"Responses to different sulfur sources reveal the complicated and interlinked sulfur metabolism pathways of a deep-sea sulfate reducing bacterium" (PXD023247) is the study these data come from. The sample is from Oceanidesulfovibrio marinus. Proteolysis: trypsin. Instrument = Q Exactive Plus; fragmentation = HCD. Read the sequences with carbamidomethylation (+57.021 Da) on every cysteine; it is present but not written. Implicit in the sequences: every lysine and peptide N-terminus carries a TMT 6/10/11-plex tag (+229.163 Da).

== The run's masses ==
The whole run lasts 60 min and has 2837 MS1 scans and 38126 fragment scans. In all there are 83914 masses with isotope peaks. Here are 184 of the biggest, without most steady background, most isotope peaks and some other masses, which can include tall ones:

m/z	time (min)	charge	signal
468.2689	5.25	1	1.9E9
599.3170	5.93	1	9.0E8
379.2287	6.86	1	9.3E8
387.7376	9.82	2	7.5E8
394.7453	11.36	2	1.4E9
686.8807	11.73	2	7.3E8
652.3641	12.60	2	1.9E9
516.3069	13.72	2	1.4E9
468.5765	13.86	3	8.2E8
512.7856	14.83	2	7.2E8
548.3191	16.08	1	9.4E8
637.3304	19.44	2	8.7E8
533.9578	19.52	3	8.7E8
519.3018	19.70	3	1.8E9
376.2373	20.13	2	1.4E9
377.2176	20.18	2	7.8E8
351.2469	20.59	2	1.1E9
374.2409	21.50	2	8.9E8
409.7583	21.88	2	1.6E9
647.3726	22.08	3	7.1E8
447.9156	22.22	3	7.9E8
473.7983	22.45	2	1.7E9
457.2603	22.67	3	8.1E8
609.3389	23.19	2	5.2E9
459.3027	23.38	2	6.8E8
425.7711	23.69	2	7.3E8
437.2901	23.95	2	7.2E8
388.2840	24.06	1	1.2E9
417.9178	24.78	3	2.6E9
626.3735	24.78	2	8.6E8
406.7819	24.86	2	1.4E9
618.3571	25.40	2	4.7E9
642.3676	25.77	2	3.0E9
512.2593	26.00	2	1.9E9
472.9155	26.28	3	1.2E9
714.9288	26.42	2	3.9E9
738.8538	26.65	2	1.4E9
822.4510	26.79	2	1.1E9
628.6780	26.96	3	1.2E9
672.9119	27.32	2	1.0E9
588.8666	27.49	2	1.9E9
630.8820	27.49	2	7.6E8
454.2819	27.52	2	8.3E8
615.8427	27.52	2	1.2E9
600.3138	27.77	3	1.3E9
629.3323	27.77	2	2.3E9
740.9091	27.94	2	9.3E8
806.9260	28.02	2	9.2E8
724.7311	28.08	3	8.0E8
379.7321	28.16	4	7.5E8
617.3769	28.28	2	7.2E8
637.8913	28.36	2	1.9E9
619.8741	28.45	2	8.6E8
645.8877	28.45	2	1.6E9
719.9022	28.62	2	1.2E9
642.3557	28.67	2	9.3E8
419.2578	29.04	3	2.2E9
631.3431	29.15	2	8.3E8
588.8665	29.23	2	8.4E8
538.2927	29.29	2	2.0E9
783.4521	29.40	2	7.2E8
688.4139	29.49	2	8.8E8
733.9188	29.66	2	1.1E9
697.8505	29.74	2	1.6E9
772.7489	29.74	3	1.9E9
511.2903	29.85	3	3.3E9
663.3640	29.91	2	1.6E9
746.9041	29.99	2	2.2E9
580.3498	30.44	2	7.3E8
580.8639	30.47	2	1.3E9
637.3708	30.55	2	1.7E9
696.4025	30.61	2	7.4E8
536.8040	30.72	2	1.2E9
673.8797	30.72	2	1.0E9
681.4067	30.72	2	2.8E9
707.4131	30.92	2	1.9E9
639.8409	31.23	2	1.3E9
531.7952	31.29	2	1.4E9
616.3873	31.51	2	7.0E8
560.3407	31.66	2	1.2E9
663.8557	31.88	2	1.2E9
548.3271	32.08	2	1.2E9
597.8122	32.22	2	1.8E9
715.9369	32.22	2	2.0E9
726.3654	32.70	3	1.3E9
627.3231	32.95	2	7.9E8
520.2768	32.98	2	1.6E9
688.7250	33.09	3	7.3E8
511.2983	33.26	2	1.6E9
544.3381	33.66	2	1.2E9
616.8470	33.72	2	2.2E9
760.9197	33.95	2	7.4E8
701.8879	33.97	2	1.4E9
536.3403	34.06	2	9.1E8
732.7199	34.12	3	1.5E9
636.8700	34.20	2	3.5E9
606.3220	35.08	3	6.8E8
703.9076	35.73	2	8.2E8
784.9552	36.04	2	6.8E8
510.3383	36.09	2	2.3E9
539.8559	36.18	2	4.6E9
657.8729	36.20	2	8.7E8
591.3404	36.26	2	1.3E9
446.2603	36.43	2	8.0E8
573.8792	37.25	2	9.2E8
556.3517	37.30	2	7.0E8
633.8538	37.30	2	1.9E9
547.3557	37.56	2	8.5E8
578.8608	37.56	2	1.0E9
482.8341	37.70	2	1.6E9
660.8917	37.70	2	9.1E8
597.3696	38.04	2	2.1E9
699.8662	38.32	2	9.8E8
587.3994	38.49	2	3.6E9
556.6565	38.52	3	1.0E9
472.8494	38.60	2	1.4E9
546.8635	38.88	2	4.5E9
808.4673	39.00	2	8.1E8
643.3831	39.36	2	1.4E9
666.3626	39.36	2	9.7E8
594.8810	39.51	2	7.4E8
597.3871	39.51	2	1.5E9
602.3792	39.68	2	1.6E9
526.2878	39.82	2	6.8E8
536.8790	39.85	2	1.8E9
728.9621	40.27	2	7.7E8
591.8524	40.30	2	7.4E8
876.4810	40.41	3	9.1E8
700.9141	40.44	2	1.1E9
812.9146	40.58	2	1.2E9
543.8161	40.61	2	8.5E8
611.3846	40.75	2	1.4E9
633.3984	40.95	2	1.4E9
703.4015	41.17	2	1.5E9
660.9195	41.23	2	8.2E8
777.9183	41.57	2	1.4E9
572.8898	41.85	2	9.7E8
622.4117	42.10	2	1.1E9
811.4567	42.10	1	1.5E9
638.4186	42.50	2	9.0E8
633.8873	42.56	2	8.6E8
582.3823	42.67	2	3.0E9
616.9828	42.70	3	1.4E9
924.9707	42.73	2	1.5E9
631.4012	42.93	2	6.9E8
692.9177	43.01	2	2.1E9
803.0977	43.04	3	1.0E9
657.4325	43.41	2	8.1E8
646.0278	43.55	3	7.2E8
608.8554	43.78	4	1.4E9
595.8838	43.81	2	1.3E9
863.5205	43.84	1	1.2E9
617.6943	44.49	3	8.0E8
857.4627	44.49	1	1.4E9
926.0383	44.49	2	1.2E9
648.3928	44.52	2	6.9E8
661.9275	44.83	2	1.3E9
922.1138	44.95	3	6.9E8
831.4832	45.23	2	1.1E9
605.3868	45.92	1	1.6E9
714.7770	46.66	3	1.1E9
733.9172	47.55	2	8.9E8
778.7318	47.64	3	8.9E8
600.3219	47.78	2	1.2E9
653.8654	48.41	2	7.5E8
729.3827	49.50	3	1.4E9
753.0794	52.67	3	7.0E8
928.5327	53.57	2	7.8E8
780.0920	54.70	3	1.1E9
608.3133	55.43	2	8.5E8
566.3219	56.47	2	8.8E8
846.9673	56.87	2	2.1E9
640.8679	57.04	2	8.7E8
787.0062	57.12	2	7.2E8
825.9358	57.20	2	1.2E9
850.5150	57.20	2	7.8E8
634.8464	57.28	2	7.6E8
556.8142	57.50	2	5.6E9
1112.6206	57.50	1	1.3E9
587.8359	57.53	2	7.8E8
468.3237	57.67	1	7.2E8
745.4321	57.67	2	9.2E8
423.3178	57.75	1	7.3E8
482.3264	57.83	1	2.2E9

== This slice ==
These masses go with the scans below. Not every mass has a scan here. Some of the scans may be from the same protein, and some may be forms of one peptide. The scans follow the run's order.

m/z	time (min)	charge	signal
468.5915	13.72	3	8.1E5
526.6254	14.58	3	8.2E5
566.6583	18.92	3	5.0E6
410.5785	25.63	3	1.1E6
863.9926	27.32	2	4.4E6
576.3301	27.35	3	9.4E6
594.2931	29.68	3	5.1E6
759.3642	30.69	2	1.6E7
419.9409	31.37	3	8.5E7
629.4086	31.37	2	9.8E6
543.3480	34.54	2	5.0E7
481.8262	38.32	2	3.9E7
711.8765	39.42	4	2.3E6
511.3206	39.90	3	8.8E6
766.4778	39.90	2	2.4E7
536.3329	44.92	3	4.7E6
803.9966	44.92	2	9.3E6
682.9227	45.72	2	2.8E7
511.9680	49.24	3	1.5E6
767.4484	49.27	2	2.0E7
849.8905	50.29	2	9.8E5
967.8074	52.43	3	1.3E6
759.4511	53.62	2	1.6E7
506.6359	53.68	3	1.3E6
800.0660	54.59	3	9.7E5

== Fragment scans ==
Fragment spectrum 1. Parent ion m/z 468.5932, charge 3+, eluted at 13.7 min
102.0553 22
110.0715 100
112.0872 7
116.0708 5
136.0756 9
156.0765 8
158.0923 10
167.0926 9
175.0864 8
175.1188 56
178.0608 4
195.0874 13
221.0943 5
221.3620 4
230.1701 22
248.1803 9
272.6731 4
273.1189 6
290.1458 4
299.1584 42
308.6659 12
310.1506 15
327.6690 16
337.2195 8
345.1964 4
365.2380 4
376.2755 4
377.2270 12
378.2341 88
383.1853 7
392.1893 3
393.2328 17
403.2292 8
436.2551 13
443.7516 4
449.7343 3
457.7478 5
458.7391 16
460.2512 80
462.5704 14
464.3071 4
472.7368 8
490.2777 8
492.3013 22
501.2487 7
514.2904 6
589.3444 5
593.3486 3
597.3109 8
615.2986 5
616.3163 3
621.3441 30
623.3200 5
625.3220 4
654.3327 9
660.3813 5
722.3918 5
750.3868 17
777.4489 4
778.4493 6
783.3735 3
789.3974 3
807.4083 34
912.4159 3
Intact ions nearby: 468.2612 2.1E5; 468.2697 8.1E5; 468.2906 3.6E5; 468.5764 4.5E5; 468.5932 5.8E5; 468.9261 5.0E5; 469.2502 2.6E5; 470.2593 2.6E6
Peptide matches:
1. DRDQAVLW[Oxidation]R - low
Protein: Iron-sulfur cluster carrier protein (DQK91_06910, A0A6P1ZIJ5), if the peptide is right
Peak labels: y1 +R 175.12, y3 +LW[Oxidation] 490.28, y4 +V 589.34, y5 +A 660.38, b1 +D 345.20, b3^2+ +RD 308.67, b6^2+ +QAV 457.75, b7^2+ +L 514.29, y1-NH3 158.09, imm(R-NH3) 112.09, tag ion 230.17

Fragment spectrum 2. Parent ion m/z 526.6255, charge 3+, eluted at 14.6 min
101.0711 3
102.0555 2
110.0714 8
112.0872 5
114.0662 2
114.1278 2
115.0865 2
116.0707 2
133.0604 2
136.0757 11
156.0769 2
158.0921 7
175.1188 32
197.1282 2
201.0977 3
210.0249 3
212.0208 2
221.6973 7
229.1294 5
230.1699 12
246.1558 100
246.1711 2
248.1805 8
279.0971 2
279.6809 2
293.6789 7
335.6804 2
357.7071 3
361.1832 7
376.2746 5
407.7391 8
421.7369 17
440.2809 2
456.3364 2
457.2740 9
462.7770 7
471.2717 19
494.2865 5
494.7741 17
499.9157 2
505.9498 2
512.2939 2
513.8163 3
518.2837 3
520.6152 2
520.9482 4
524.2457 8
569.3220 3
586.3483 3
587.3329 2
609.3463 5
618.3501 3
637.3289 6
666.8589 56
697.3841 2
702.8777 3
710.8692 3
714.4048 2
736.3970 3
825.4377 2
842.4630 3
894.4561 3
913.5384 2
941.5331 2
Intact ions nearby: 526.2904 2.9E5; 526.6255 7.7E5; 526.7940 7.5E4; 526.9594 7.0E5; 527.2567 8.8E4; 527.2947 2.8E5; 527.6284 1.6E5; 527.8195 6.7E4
Peptide matches:
1. RAEQQVLYN[Deamidated]AR - very high
Protein: EAL domain-containing protein (E8L03_16040, A0ABX6NKX1)
Peak labels: y1 +R 175.12, y2 +A 246.16, y3 +N[Deamidated] 361.18, y4 +Y 524.25, y5 +L 637.33, y6 +V 736.40, b3 +RAE 586.35, b3^2+ 293.68, b4 +Q 714.40, b4^2+ 357.71, b5 +Q 842.46, b5^2+ 421.74, b6 +V 941.53, b6^2+ 471.27, b8^2+ +LY 609.35, b9^2+ +N[Deamidated] 666.86, y1-NH3 158.09, y2-NH3 229.13, b2-NH3 440.28, b3-NH3 569.32, b4-NH3 697.38, b5-NH3 825.44, a6 913.54, precursor-H2O^3+ 520.62, precursor-NH3^3+ 520.95, YN[Deamidated] internal 279.10, imm(Q) 101.07, imm(E) 102.06, imm(R-NH3) 112.09, imm(Y) 136.08, tag ion 230.17

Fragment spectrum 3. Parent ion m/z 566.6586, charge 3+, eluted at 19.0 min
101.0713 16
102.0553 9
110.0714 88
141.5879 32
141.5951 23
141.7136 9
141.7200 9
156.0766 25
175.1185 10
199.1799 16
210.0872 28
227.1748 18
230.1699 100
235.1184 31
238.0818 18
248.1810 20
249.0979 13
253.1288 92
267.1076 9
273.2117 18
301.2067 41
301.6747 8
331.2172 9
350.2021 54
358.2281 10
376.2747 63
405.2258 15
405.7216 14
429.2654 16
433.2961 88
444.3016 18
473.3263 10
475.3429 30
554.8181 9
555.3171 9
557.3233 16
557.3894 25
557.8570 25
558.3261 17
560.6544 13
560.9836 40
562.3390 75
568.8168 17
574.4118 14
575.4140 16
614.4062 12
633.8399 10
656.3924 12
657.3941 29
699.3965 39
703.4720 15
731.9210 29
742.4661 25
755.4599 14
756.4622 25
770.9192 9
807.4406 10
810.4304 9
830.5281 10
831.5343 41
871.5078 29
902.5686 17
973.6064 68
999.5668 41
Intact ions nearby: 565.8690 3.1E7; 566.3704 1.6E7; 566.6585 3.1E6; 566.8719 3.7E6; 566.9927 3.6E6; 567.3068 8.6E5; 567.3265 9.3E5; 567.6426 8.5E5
Peptide matches:
1. TIIGQEQHEGK - very high
Protein: Outer membrane lipoprotein-sorting protein (E8L03_18695, A0ABX6NJH0)
Peak labels: y1 +K 376.27, y2 +G 433.30, y3 +E 562.34, y4 +H 699.40, y4^2+ 350.20, b1 +T 331.22, b2 +I 444.30, b3 +I 557.39, b4 +G 614.41, b5 +Q 742.47, b6 +E 871.51, b7 +Q 999.57, b8^2+ +H 568.82, y5-NH3 810.43, y5-H2O^2+ 405.23, y5-NH3^2+ 405.72, precursor-H2O^3+ 560.65, precursor-NH3^3+ 560.98, II-CO internal 199.18, II internal 227.17, HE-H2O internal 249.10, HE internal 267.11, imm(Q) 101.07, imm(E) 102.06, imm(H) 110.07, tag ion 230.17

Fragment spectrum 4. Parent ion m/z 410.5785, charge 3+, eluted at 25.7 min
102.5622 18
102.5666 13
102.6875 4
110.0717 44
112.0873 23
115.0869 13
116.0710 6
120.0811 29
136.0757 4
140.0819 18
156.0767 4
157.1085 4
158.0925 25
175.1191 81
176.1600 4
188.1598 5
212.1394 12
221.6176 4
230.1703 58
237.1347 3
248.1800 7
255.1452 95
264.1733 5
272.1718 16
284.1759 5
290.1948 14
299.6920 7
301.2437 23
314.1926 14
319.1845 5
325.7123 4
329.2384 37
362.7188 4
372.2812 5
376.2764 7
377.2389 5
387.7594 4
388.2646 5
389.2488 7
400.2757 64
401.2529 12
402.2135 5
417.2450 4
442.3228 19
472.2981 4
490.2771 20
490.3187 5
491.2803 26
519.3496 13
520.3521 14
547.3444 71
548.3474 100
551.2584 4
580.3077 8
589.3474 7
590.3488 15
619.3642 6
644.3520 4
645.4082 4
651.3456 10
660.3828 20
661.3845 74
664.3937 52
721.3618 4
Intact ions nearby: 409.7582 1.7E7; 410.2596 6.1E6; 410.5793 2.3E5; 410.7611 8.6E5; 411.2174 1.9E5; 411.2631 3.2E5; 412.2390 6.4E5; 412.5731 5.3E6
Peptide matches:
1. VLHAYLER - very high
Protein: EAL domain-containing protein (E8L03_16040, A0ABX6NKX1)
Peak labels: y1 +R 175.12, y3 +LE 417.25, y4 +Y 580.31, y5 +A 651.35, b1 +V 329.24, b2 +L 442.32, b3^2+ +H 290.19, b4^2+ +A 325.71, y1-H2O 157.11, y1-NH3 158.09, a1 301.24, imm(H) 110.07, imm(R-NH3) 112.09, imm(Y) 136.08, tag ion 230.17

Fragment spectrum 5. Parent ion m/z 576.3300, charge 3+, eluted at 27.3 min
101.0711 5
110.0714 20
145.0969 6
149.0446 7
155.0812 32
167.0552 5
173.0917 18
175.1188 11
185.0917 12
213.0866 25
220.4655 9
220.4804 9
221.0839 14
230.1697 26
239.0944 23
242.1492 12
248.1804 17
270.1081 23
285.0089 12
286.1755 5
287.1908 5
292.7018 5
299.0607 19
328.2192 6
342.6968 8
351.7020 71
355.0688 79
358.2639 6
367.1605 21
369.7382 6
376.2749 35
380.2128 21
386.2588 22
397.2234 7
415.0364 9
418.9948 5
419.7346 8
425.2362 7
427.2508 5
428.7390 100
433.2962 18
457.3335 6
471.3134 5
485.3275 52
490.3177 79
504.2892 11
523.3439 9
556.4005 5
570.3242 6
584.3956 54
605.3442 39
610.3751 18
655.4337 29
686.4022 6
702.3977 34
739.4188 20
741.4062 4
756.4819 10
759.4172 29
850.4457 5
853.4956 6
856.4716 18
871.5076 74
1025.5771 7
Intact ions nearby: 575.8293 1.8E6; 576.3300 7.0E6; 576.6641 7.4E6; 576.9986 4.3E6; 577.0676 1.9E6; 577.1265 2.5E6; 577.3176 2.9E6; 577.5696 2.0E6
Peptide matches:
1. GVVVATDPGPDGGK - very high
Protein: EAL domain-containing protein (E8L03_16040, A0ABX6NKX1)
Peak labels: y1 +K 376.27, y2 +G 433.30, y3 +G 490.32, y4 +D 605.34, y5 +P 702.40, y5^2+ 351.70, y6 +G 759.42, y6^2+ 380.21, y7 +P 856.47, y7^2+ 428.74, b1 +G 287.19, b2 +V 386.26, b3 +V 485.33, b4 +V 584.40, b5 +A 655.43, b6 +T 756.48, b7 +D 871.51, b9 +PG 1025.58, y5-H2O^2+ 342.70, y6-H2O 741.41, y7-H2O^2+ 419.73, b7-H2O 853.50, a2 358.26, a3 457.33, a4 556.40, precursor-H2O^3+ 570.32, AT-CO internal 145.10, PG internal 155.08, AT internal 173.09, DP-CO internal 185.09, DP internal 213.09, DPG internal 270.11, DPGP internal 367.16, tag ion 230.17

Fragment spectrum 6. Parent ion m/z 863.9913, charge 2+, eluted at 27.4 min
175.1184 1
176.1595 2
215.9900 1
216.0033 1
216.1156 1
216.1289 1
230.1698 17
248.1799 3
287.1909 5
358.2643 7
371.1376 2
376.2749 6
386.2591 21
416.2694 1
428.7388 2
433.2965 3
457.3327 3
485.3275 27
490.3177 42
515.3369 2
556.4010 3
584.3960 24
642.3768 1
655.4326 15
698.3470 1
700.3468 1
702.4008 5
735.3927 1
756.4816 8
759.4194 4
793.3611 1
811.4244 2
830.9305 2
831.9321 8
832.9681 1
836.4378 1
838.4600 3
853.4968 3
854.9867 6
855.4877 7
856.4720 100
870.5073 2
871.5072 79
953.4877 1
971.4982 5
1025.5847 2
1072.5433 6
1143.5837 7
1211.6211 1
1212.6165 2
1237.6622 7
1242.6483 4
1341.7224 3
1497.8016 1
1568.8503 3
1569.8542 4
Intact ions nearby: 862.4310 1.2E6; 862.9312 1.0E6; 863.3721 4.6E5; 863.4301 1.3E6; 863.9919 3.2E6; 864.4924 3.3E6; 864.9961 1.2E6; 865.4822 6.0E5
Same neutral mass as scan 5, in a different charge state and at about the same time. Recurring here: that scan's b9, y1, y2, y3, y5, y6, y7 and y7^2+.
Peptide matches:
1. GVVVATDPGPDGGK - very high
Protein: EAL domain-containing protein (E8L03_16040, A0ABX6NKX1)
Peak labels: y1 +K 376.27, y2 +G 433.30, y3 +G 490.32, y5 +PD 702.40, y6 +G 759.42, y7 +P 856.47, y7^2+ 428.74, y8 +D 971.50, y9 +T 1072.54, y10 +A 1143.58, y11 +V 1242.65, y12 +V 1341.72, b1 +G 287.19, b2 +V 386.26, b3 +V 485.33, b4 +V 584.40, b5 +A 655.43, b6 +T 756.48, b7 +D 871.51, b9 +PG 1025.58, b11 +PD 1237.66, y2-NH3 416.27, y7-H2O 838.46, y8-H2O 953.49, b7-H2O 853.50, a2 358.26, a3 457.33, a4 556.40, precursor-H2O^2+ 854.99, tag ion 230.17, precursor-H2O^2+ isotope 855.49

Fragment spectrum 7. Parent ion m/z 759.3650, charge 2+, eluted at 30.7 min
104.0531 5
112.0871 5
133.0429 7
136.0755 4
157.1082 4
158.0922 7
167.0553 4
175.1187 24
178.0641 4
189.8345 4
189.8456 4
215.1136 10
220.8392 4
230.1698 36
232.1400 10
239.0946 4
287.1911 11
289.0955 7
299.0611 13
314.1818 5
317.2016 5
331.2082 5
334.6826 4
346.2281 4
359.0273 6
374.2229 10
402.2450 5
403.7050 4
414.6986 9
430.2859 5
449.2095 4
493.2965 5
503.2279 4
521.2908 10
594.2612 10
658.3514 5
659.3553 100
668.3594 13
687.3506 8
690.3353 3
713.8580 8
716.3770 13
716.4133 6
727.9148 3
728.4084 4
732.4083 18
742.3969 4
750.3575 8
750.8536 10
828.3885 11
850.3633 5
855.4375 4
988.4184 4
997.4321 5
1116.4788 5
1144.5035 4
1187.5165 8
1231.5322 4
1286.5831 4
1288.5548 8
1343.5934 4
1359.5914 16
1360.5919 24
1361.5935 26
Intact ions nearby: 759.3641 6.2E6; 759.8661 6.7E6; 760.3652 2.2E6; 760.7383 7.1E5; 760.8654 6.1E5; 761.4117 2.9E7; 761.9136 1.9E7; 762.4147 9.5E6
Peptide matches:
1. GSFFCCQAVGR - very high
Protein: 2-deoxy-D-gluconate 3-dehydrogenase (DQK91_05255, A0A6P1ZK83)
Peak labels: y1 +R 175.12, y2 +G 232.14, y3 +V 331.21, y4 +A 402.25, y6 +CQ 690.34, y7 +C 850.36, y8 +F 997.43, y9 +F 1144.50, y10 +S 1231.53, b1 +G 287.19, b2 +S 374.22, b3 +F 521.29, b4 +F 668.36, b5 +C 828.39, b6 +C 988.42, b7 +Q 1116.48, b8 +A 1187.52, b9 +V 1286.58, b10 +G 1343.59, y1-H2O 157.11, y1-NH3 158.09, y2-NH3 215.11, y3-NH3 314.18, a2 346.23, a3 493.30, precursor-H2O^2+ 750.36, precursor-NH3^2+ 750.85, imm(R-NH3) 112.09, imm(C(cam)) 133.04, tag ion 230.17

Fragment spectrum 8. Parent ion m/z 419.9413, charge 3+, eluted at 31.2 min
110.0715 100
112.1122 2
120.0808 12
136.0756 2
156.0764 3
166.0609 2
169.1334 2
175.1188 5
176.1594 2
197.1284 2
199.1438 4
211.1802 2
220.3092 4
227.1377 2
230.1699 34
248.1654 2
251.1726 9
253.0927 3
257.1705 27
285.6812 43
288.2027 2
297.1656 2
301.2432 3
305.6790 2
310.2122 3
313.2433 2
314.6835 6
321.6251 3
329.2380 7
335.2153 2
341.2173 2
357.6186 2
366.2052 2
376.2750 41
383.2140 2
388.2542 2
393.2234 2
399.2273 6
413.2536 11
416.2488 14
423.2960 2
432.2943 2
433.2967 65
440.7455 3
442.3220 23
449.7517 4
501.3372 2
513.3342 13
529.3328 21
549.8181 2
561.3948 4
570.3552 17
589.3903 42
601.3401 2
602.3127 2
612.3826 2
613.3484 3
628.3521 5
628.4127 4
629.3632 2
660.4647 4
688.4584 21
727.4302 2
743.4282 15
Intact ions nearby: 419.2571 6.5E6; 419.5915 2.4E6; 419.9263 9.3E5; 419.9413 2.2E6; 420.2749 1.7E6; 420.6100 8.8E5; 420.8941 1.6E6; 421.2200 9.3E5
Peptide matches:
1. VLFVHGK - very high
Protein: DNA-binding protein (DQK91_21300, A0A6P1ZA31)
Peak labels: y1 +K 376.28, y2 +G 433.30, y3 +H 570.36, y3^2+ 285.68, y4^2+ +V 335.22, b1 +V 329.24, b2 +L 442.32, b3 +F 589.39, b4 +V 688.46, a1 301.24, a3 561.39, a4 660.46, imm(H) 110.07, imm(F) 120.08, tag ion 230.17

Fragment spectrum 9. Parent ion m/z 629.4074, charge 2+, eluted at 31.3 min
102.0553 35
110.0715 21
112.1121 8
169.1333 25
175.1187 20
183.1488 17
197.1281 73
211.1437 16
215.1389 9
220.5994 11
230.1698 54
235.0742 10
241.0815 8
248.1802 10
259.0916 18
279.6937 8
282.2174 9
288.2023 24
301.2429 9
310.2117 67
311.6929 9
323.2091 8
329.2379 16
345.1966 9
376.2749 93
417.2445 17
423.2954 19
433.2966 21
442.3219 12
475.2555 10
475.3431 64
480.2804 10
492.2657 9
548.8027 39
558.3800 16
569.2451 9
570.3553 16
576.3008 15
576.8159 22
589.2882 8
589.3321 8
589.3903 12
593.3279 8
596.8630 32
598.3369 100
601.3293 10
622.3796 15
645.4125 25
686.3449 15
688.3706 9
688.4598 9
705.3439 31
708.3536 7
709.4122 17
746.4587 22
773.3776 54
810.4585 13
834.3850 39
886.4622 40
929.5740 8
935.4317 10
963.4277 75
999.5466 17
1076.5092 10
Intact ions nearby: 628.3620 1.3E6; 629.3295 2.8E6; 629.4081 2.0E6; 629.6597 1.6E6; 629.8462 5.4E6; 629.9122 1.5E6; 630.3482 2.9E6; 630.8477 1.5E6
The same neutral mass as scan 8, in a different charge state and at about the same time. Shared peaks include that scan's b1, b2, b3, b4, y1, y2 and y3.
Peptide matches:
1. VLFVHGK - high
Protein: DNA-binding protein (DQK91_21300, A0A6P1ZA31)
Peak labels: y1 +K 376.27, y2 +G 433.30, y3 +H 570.36, y6 +LFV 929.57, b1 +V 329.24, b2 +L 442.32, b3 +F 589.39, b4 +V 688.46, a1 301.24, imm(H) 110.07, tag ion 230.17

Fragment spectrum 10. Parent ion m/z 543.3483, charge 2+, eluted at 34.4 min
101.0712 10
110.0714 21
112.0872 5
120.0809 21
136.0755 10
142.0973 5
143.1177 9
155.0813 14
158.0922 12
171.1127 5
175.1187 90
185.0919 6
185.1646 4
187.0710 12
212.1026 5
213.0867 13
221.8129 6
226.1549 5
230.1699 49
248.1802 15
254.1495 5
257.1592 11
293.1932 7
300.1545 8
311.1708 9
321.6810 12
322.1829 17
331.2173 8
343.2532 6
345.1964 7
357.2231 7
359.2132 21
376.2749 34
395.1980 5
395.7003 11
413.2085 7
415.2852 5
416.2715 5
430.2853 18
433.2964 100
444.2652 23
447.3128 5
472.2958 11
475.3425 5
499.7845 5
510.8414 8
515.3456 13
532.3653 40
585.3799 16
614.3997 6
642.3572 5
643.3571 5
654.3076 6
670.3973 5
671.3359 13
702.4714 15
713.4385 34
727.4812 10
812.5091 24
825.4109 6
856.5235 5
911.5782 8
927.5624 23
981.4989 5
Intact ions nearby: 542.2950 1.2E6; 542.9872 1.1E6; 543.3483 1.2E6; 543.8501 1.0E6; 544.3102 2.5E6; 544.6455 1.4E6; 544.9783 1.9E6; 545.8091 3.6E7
Peptide matches:
1. EILQVVR - very high
Protein: EAL domain-containing protein (E8L03_16040, A0ABX6NKX1)
Peak labels: y1 +R 175.12, y5 614.40, y6 +I 727.48, b1 +E 359.21, b2 +I 472.30, b3 +L 585.38, b4 +Q 713.44, b5 +V 812.51, b6 +V 911.58, y1-NH3 158.09, y2-NH3 257.16, a1 331.22, imm(Q) 101.07, imm(R-NH3) 112.09, tag ion 230.17

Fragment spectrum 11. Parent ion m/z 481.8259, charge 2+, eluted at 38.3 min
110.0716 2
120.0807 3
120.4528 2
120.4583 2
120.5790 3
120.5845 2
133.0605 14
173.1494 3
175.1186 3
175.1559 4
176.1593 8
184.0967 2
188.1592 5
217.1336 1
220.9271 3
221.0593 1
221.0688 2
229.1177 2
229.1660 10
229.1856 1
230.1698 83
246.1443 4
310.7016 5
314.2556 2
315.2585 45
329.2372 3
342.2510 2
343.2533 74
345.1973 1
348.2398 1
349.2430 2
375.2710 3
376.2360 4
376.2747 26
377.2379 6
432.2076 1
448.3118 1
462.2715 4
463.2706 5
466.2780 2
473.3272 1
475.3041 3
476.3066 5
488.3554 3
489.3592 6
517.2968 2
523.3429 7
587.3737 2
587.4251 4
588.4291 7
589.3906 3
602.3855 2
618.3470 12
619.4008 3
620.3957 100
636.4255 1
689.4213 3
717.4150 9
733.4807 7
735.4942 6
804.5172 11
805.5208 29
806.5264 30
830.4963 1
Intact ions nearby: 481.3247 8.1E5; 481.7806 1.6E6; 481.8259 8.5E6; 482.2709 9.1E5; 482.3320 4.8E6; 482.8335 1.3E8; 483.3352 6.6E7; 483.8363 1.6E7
Peptide matches: unknown

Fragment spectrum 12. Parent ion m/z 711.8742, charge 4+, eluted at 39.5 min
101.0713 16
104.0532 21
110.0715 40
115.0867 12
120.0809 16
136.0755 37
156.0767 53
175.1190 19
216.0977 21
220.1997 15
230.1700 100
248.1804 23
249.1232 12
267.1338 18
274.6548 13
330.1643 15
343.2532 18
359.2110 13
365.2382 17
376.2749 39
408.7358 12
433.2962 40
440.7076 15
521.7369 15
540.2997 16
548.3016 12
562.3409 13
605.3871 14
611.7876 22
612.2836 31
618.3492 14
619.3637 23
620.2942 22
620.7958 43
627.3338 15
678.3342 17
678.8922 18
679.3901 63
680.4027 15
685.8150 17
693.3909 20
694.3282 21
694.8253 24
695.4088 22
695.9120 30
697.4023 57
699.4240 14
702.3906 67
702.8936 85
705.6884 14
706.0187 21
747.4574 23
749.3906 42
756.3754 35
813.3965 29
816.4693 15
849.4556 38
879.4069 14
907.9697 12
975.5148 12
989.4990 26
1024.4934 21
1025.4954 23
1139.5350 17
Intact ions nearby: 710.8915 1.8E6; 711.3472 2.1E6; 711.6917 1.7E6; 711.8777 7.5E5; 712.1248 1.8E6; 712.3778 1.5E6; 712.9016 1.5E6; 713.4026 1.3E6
Relative to scan 3, the neutral mass is about 1146.51 Da heavier. Recurring here: scan 3's y1, y2 and y3.
Peptide matches:
1. SDTILTDYTHTIIGQEQHEGK - low
Protein: Outer membrane lipoprotein-sorting protein (E8L03_18695, A0ABX6NJH0), if the peptide is right
Peak labels: y1 +K 376.27, y2 +G 433.30, y3 +E 562.34, b7 975.51, imm(Q) 101.07, imm(H) 110.07, imm(Y) 136.08, tag ion 230.17

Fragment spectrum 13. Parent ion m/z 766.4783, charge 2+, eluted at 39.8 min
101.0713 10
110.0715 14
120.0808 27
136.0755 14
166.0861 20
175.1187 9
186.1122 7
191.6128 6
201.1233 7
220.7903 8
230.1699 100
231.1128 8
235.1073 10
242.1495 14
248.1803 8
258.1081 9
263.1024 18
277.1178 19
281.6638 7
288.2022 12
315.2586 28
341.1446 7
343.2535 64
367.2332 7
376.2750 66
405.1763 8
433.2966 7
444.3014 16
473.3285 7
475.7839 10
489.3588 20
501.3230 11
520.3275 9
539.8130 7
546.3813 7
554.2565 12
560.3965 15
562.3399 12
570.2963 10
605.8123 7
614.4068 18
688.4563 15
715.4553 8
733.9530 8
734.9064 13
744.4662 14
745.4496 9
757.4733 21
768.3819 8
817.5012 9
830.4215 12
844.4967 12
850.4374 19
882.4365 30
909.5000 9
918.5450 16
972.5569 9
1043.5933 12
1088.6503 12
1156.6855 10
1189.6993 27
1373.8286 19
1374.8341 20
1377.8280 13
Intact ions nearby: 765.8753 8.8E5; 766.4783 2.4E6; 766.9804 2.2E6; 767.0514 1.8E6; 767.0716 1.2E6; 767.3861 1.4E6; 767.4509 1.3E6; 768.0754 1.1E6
Peptide matches:
1. ITGLTEQALK - very high
Protein: EAL domain-containing protein (E8L03_16040, A0ABX6NKX1)
Peak labels: y1 +K 376.28, y2 +L 489.36, y3 +A 560.40, y4 +Q 688.46, y5 +E 817.50, y6 +T 918.55, y8 +GL 1088.65, y9 +T 1189.70, b1 +I 343.25, b2 +T 444.30, b3 +G 501.32, b4 +L 614.41, b5 +T 715.46, b6 +E 844.50, b7 +Q 972.56, b8 +A 1043.59, b9 +L 1156.69, a1 315.26, a3 473.33, precursor-H2O^2+ 757.47, imm(Q) 101.07, tag ion 230.17

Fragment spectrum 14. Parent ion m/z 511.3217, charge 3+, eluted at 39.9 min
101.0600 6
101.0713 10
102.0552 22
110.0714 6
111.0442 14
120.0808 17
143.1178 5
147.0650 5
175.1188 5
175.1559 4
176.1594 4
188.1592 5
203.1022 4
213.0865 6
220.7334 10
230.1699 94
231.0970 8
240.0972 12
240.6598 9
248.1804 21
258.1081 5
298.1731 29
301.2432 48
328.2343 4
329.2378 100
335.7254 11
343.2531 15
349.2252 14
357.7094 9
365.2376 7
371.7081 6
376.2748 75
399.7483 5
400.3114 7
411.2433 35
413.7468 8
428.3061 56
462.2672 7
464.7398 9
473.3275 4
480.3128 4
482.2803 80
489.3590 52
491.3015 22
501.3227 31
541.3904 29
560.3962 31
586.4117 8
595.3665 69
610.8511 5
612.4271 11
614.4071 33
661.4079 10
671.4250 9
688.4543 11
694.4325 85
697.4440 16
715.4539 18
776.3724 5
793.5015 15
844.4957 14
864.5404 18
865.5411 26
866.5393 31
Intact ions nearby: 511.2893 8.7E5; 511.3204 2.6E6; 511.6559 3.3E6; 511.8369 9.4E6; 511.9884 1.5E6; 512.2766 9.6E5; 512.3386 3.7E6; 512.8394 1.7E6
Same neutral mass as scan 13, at another charge and at about the same time. The peaks in common include scan 13's b3, b4, b5, b6, y1, y2, y3 and y4.
Peptide matches:
1. ITGLTEQALK - very high
Protein: EAL domain-containing protein (E8L03_16040, A0ABX6NKX1)
Peak labels: y1 +K 376.27, y2 +L 489.36, y3 +A 560.40, y4 +Q 688.45, b1 +I 343.25, b3 +TG 501.32, b4 +L 614.41, b5 +T 715.45, b6 +E 844.50, y4-NH3 671.43, b5-H2O 697.44, a3 473.33, a4 586.41, imm(Q) 101.07, imm(E) 102.06, tag ion 230.17

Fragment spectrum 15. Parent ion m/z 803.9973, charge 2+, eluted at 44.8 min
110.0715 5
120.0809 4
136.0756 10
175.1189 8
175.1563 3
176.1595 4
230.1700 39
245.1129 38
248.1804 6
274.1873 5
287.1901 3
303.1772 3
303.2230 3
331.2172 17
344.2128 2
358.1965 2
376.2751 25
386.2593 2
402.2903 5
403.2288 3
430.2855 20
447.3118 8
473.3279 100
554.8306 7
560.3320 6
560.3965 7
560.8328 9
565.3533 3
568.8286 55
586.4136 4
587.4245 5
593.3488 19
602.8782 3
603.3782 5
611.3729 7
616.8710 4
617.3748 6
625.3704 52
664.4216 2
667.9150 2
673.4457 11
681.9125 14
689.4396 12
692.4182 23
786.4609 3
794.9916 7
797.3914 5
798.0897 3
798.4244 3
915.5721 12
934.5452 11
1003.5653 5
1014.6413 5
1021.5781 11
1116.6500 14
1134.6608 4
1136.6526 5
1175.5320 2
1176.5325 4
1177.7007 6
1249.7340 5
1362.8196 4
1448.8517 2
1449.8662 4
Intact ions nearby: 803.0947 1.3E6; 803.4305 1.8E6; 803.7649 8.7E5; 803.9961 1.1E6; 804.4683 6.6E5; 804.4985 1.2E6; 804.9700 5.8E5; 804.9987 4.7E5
Peptide matches:
1. TVYVIESIPK - very high
Protein: Outer membrane lipoprotein-sorting protein (E8L03_18695, A0ABX6NJH0)
Peak labels: y1 +K 376.28, y2 +P 473.33, y3 +I 586.41, y4 +S 673.45, y6 +IE 915.57, y7 +V 1014.64, y8 +Y 1177.70, b1 +T 331.22, b2 +V 430.29, b3 +Y 593.35, b4 +V 692.42, b6 +IE 934.55, b7 +S 1021.58, b8 +I 1134.66, b7-H2O 1003.57, b8-H2O 1116.65, a1 303.22, a2 402.29, a3 565.35, a4 664.42, precursor-H2O^2+ 794.99, imm(Y) 136.08, tag ion 230.17

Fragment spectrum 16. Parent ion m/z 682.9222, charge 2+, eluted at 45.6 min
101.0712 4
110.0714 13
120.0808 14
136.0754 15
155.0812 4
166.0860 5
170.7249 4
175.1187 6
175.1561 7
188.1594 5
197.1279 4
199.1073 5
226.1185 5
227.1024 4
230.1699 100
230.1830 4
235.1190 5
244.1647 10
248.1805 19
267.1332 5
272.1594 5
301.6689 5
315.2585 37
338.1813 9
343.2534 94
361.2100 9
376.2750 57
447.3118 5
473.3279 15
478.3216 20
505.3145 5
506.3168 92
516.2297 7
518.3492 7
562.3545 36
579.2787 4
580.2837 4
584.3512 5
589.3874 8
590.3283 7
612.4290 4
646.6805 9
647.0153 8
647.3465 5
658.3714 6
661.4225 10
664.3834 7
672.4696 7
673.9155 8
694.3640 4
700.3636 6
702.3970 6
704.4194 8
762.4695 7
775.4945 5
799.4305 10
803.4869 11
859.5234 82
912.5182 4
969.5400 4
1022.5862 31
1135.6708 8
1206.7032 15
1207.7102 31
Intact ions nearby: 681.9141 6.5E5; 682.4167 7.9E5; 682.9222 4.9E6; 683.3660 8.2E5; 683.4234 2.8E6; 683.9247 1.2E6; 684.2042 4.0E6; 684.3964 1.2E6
Peptide matches:
1. LYPTVWK - very high
Protein: Outer membrane lipoprotein-sorting protein (E8L03_18695, A0ABX6NJH0)
Peak labels: y1 +K 376.28, y2 +W 562.35, y3 +V 661.42, y4 +T 762.47, y5 +P 859.52, y6 +Y 1022.59, b1 +L 343.25, b2 +Y 506.32, b4 +PT 704.42, b5 +V 803.49, a1 315.26, a2 478.32, a5 775.49, precursor-H2O^2+ 673.92, PT internal 199.11, imm(Y) 136.08, tag ion 230.17

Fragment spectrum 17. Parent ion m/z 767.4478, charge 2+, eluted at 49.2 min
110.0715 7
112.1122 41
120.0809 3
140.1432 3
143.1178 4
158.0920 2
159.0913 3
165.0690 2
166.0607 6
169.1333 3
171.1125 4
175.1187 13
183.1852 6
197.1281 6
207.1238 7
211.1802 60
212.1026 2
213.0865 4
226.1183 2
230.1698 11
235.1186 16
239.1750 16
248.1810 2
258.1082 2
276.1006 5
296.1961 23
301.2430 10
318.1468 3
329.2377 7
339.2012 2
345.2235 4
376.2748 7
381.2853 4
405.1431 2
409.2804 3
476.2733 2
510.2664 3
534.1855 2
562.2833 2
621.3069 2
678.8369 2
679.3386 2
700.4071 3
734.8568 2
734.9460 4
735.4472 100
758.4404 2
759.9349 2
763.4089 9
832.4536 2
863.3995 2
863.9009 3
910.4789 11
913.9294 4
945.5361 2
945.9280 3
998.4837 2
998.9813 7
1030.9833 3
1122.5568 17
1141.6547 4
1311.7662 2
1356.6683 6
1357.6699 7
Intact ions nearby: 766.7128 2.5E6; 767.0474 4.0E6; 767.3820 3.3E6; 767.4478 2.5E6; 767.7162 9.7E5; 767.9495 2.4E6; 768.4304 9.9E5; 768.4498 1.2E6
Peptide matches:
1. VM[Oxidation]LLSTLGEAVR - high
Protein: EAL domain-containing protein (E8L03_16040, A0ABX6NKX1)
Peak labels: y1 +R 175.12, y3 +AV 345.22, y8 832.45, y9 +L 945.54, b1 +V 329.24, b2 +M[Oxidation] 476.27, y1-NH3 158.09, y11-CH4SO 1141.65, a1 301.24, precursor-CH4SO^2+ 735.45, precursor-H2O^2+ 758.44, tag ion 230.17

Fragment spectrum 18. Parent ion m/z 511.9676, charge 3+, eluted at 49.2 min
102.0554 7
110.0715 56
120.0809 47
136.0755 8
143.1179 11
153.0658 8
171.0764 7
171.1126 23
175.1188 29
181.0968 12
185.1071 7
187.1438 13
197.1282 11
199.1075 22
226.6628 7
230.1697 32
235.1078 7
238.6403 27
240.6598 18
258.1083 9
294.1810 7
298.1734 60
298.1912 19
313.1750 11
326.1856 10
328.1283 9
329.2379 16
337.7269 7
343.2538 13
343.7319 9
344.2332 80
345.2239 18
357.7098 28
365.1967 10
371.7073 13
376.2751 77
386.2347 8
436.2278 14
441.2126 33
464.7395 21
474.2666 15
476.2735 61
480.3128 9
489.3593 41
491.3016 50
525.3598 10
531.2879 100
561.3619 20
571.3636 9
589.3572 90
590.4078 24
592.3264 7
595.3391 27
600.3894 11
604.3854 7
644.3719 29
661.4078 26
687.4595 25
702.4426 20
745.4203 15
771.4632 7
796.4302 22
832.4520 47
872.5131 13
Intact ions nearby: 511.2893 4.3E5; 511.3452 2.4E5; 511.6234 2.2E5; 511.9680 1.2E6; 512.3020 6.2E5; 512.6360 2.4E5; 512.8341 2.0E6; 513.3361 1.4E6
The same neutral mass as scan 17, at another charge and at about the same time. Shared peaks include that scan's b1, b2, y1, y3 and y8.
Peptide matches:
1. VM[Oxidation]LLSTLGEAVR - very high
Protein: EAL domain-containing protein (E8L03_16040, A0ABX6NKX1)
Peak labels: y1 +R 175.12, y3 +AV 345.22, y4 +E 474.27, y5 +G 531.29, y6 +L 644.37, y7 +T 745.42, y8 +S 832.45, b1 +V 329.24, b2 +M[Oxidation] 476.27, b3 +L 589.36, b4 +L 702.44, b3-CH4SO 525.36, b5-H2O 771.46, b6-H2O 872.51, a3 561.36, GEA internal 258.11, imm(E) 102.06, tag ion 230.17

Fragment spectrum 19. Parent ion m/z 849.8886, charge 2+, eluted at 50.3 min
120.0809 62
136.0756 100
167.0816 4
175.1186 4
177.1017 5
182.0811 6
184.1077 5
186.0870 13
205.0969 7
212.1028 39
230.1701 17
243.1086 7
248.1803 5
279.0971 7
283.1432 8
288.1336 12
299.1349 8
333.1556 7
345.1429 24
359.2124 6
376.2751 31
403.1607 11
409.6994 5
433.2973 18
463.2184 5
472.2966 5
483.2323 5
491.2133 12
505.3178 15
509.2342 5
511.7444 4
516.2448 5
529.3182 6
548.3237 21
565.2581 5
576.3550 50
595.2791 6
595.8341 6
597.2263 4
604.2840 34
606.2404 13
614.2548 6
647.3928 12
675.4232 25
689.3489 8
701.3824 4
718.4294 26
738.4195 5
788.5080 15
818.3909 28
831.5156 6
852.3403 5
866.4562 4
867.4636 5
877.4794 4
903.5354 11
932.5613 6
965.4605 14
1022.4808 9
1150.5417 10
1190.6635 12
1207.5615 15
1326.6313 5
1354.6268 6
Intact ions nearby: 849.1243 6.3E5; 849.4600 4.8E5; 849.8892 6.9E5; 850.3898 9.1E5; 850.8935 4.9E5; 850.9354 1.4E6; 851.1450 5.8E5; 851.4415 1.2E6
Peptide matches:
1. ELGCEFGQGFYY - very high
Protein: EAL domain-containing protein (E8L03_16040, A0ABX6NKX1)
Peak labels: y1 +Y 182.08, y2 +Y 345.14, b1 +E 359.21, b2 +L 472.30, b3 +G 529.32, b4 +C 689.35, b5 +E 818.39, b6 +F 965.46, b7 +G 1022.48, b8 +Q 1150.54, b9 +G 1207.56, b10 +F 1354.63, a10 1326.63, GQG internal 243.11, FGQ internal 333.16, imm(F) 120.08, imm(Y) 136.08, tag ion 230.17

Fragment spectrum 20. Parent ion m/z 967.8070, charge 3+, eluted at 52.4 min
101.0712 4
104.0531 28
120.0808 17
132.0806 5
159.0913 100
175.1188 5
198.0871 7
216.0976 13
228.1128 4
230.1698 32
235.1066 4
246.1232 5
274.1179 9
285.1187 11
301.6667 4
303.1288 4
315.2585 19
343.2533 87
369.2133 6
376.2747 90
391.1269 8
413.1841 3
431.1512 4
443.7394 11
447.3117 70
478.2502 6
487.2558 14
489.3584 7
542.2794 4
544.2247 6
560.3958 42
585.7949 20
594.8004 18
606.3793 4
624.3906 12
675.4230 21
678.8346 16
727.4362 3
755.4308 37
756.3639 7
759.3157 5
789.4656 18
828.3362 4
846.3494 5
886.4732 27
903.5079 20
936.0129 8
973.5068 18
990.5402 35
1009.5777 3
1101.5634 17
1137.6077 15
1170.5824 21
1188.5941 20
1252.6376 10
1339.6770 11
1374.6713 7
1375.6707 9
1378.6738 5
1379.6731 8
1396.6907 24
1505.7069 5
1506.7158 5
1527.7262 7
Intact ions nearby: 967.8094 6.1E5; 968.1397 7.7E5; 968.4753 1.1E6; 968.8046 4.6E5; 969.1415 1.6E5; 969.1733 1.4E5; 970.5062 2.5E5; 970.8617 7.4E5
Peptide matches:
1. IPPSMMSQSWMGSDFSNNDLAK - very high
Protein: Outer membrane lipoprotein-sorting protein (E8L03_18695, A0ABX6NJH0)
Peak labels: y1 +K 376.27, y2 +A 447.31, y3 +L 560.40, y4 +D 675.42, y5 +N 789.47, y6 +N 903.51, y7 +S 990.54, y8 +F 1137.61, y9 +D 1252.64, y10 +S 1339.68, y11 +G 1396.69, y12 +M 1527.73, b1 +I 343.25, b4 +PPS 624.39, b5 +M 755.43, b6 +M 886.47, b7 +S 973.51, b8 +Q 1101.56, b9 +S 1188.59, b10 +W 1374.67, b11 +M 1505.71, y6-NH3^2+ 443.74, y7-NH3^2+ 487.26, y11-H2O 1378.67, y11-NH3 1379.67, b4-H2O 606.38, b9-H2O 1170.58, a1 315.26, a5 727.44, SQ-H2O internal 198.09, SQ internal 216.10, FS internal 235.11, SW-CO internal 246.12, SW internal 274.12, SQS-H2O internal 285.12, SQS internal 303.13, MGSD internal 391.13, PPSM internal 413.18, SNND internal 431.15, PPSMM internal 544.22, imm(Q) 101.07, imm(M) 104.05, imm(F) 120.08, imm(W) 159.09, tag ion 230.17, b10 isotope 1375.67, b11 isotope 1506.72

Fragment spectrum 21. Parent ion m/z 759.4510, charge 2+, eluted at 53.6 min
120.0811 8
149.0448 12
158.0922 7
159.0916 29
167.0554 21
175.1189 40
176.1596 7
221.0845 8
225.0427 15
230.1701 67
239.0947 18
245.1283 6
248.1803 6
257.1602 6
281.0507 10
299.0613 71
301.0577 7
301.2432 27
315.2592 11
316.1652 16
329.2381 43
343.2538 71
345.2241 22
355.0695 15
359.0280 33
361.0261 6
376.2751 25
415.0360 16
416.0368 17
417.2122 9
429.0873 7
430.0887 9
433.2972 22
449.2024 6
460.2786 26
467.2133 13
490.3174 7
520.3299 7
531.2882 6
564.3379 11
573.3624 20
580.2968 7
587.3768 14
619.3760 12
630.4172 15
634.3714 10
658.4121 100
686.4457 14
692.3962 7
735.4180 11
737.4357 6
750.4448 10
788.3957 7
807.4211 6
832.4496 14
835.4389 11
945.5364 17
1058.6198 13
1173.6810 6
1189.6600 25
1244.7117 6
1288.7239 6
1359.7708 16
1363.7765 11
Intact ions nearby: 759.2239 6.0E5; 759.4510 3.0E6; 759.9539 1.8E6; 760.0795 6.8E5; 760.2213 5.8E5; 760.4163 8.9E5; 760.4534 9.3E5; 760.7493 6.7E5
Against scan 18, the neutral mass is about 15.99 Da lighter. Shared peaks include scan 18's b1, y1, y3, y5 and y8. Moved by the same mass: that scan's b2 to 460.28, b3 to 573.36, b4 to 686.45.
Peptide matches:
1. VMLLSTLGEAVR - very high
Protein: EAL domain-containing protein (E8L03_16040, A0ABX6NKX1)
Peak labels: y1 +R 175.12, y3 +AV 345.22, y5 +GE 531.29, y8 +STL 832.45, y9 +L 945.54, y10 +L 1058.62, y11 +M 1189.66, b1 +V 329.24, b2 +M 460.28, b3 +L 573.36, b4 +L 686.45, b9 1173.68, b10 +A 1244.71, y1-NH3 158.09, y2-NH3 257.16, a1 301.24, precursor-H2O^2+ 750.44, tag ion 230.17

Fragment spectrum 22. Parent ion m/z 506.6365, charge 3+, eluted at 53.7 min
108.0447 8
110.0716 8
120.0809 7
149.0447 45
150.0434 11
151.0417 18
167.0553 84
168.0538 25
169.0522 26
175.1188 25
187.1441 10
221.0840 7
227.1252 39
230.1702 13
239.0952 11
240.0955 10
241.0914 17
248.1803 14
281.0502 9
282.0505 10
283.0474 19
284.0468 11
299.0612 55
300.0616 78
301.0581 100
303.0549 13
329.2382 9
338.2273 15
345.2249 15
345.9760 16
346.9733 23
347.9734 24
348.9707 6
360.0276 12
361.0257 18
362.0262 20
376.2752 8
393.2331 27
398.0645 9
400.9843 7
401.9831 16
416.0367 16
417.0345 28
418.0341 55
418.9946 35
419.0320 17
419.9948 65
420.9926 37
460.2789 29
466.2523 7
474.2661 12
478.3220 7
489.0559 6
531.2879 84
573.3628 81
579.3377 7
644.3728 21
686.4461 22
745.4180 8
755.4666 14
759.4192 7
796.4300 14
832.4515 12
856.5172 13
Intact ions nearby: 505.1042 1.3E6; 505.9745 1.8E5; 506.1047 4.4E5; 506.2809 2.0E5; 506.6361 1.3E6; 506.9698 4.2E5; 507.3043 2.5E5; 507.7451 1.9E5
Same neutral mass as scan 21, at another charge and at about the same time. Shared peaks include that scan's b1, b2, b3, b4, y1, y3, y5 and y8.
Peptide matches:
1. VMLLSTLGEAVR - very high
Protein: EAL domain-containing protein (E8L03_16040, A0ABX6NKX1)
Peak labels: y1 +R 175.12, y3 +AV 345.22, y4 +E 474.27, y5 +G 531.29, y6 +L 644.37, y7 +T 745.42, y8 +S 832.45, b1 +V 329.24, b2 +M 460.28, b3 +L 573.36, b4 +L 686.45, b5-H2O 755.47, b6-H2O 856.52, tag ion 230.17

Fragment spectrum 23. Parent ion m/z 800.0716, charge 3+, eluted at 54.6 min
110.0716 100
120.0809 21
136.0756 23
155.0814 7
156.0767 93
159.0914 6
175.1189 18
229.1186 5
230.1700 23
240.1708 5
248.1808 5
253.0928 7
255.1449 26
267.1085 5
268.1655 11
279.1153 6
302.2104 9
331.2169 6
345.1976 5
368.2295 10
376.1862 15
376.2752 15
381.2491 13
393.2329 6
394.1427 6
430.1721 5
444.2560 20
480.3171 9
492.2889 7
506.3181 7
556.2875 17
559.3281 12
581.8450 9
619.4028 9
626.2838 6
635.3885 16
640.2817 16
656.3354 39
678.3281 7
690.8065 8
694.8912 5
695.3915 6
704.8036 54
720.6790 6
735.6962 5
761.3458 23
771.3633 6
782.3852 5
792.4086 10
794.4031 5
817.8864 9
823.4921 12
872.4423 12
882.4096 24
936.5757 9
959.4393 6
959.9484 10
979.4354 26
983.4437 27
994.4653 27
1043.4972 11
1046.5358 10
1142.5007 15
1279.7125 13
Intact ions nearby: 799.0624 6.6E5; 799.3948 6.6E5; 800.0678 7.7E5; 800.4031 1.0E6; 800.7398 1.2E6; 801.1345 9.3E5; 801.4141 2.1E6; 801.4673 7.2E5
Peptide matches: unknown

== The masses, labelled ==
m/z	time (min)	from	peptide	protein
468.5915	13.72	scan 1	DRDQAVLW[Oxidation]R (only a guess)	Iron-sulfur cluster carrier protein (A0A6P1ZIJ5), if the peptide is right
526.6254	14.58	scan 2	RAEQQVLYN[Deamidated]AR	EAL domain-containing protein (A0ABX6NKX1)
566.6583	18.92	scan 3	TIIGQEQHEGK	Outer membrane lipoprotein-sorting protein (A0ABX6NJH0)
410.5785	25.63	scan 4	VLHAYLER	EAL domain-containing protein (A0ABX6NKX1)
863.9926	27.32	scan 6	GVVVATDPGPDGGK	EAL domain-containing protein (A0ABX6NKX1)
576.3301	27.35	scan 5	GVVVATDPGPDGGK	EAL domain-containing protein (A0ABX6NKX1)
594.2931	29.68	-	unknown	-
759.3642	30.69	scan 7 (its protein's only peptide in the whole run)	GSFFCCQAVGR	2-deoxy-D-gluconate 3-dehydrogenase (A0A6P1ZK83) (rests on one peptide)
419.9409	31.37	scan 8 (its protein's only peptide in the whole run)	VLFVHGK	DNA-binding protein (A0A6P1ZA31) (rests on one peptide)
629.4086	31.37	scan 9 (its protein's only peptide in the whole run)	VLFVHGK	DNA-binding protein (A0A6P1ZA31) (rests on one peptide)
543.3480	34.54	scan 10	EILQVVR	EAL domain-containing protein (A0ABX6NKX1)
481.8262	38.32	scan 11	unknown	-
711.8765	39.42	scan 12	SDTILTDYTHTIIGQEQHEGK (uncertain)	Outer membrane lipoprotein-sorting protein (A0ABX6NJH0), if the peptide is right
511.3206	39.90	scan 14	ITGLTEQALK	EAL domain-containing protein (A0ABX6NKX1)
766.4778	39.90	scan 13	ITGLTEQALK	EAL domain-containing protein (A0ABX6NKX1)
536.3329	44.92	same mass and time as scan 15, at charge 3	TVYVIESIPK	Outer membrane lipoprotein-sorting protein (A0ABX6NJH0)
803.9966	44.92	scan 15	TVYVIESIPK	Outer membrane lipoprotein-sorting protein (A0ABX6NJH0)
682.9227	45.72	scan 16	LYPTVWK	Outer membrane lipoprotein-sorting protein (A0ABX6NJH0)
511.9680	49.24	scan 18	VM[Oxidation]LLSTLGEAVR	EAL domain-containing protein (A0ABX6NKX1)
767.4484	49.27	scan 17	VM[Oxidation]LLSTLGEAVR	EAL domain-containing protein (A0ABX6NKX1)
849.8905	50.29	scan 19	ELGCEFGQGFYY	EAL domain-containing protein (A0ABX6NKX1)
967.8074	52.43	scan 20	IPPSMMSQSWMGSDFSNNDLAK	Outer membrane lipoprotein-sorting protein (A0ABX6NJH0)
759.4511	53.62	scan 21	VMLLSTLGEAVR	EAL domain-containing protein (A0ABX6NKX1)
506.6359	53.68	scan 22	VMLLSTLGEAVR	EAL domain-containing protein (A0ABX6NKX1)
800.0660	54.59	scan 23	unknown	-

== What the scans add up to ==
- Scans 2, 4, 5, 6, 10, 13, 14, 17, 18, 19, 21 and 22: 7 peptides of EAL domain-containing protein (E8L03_16040, A0ABX6NKX1). These scans cover residues 62-69, 290-303, 396-405, 478-488, 499-510, 590-596 and 886-897 of its 920 residues.
- Scans 3, 15, 16 and 20: 4 peptides of Outer membrane lipoprotein-sorting protein (E8L03_18695, A0ABX6NJH0). These scans cover residues 107-128, 139-159 and 207-213 of its 252 residues. Scan 12 may belong here too.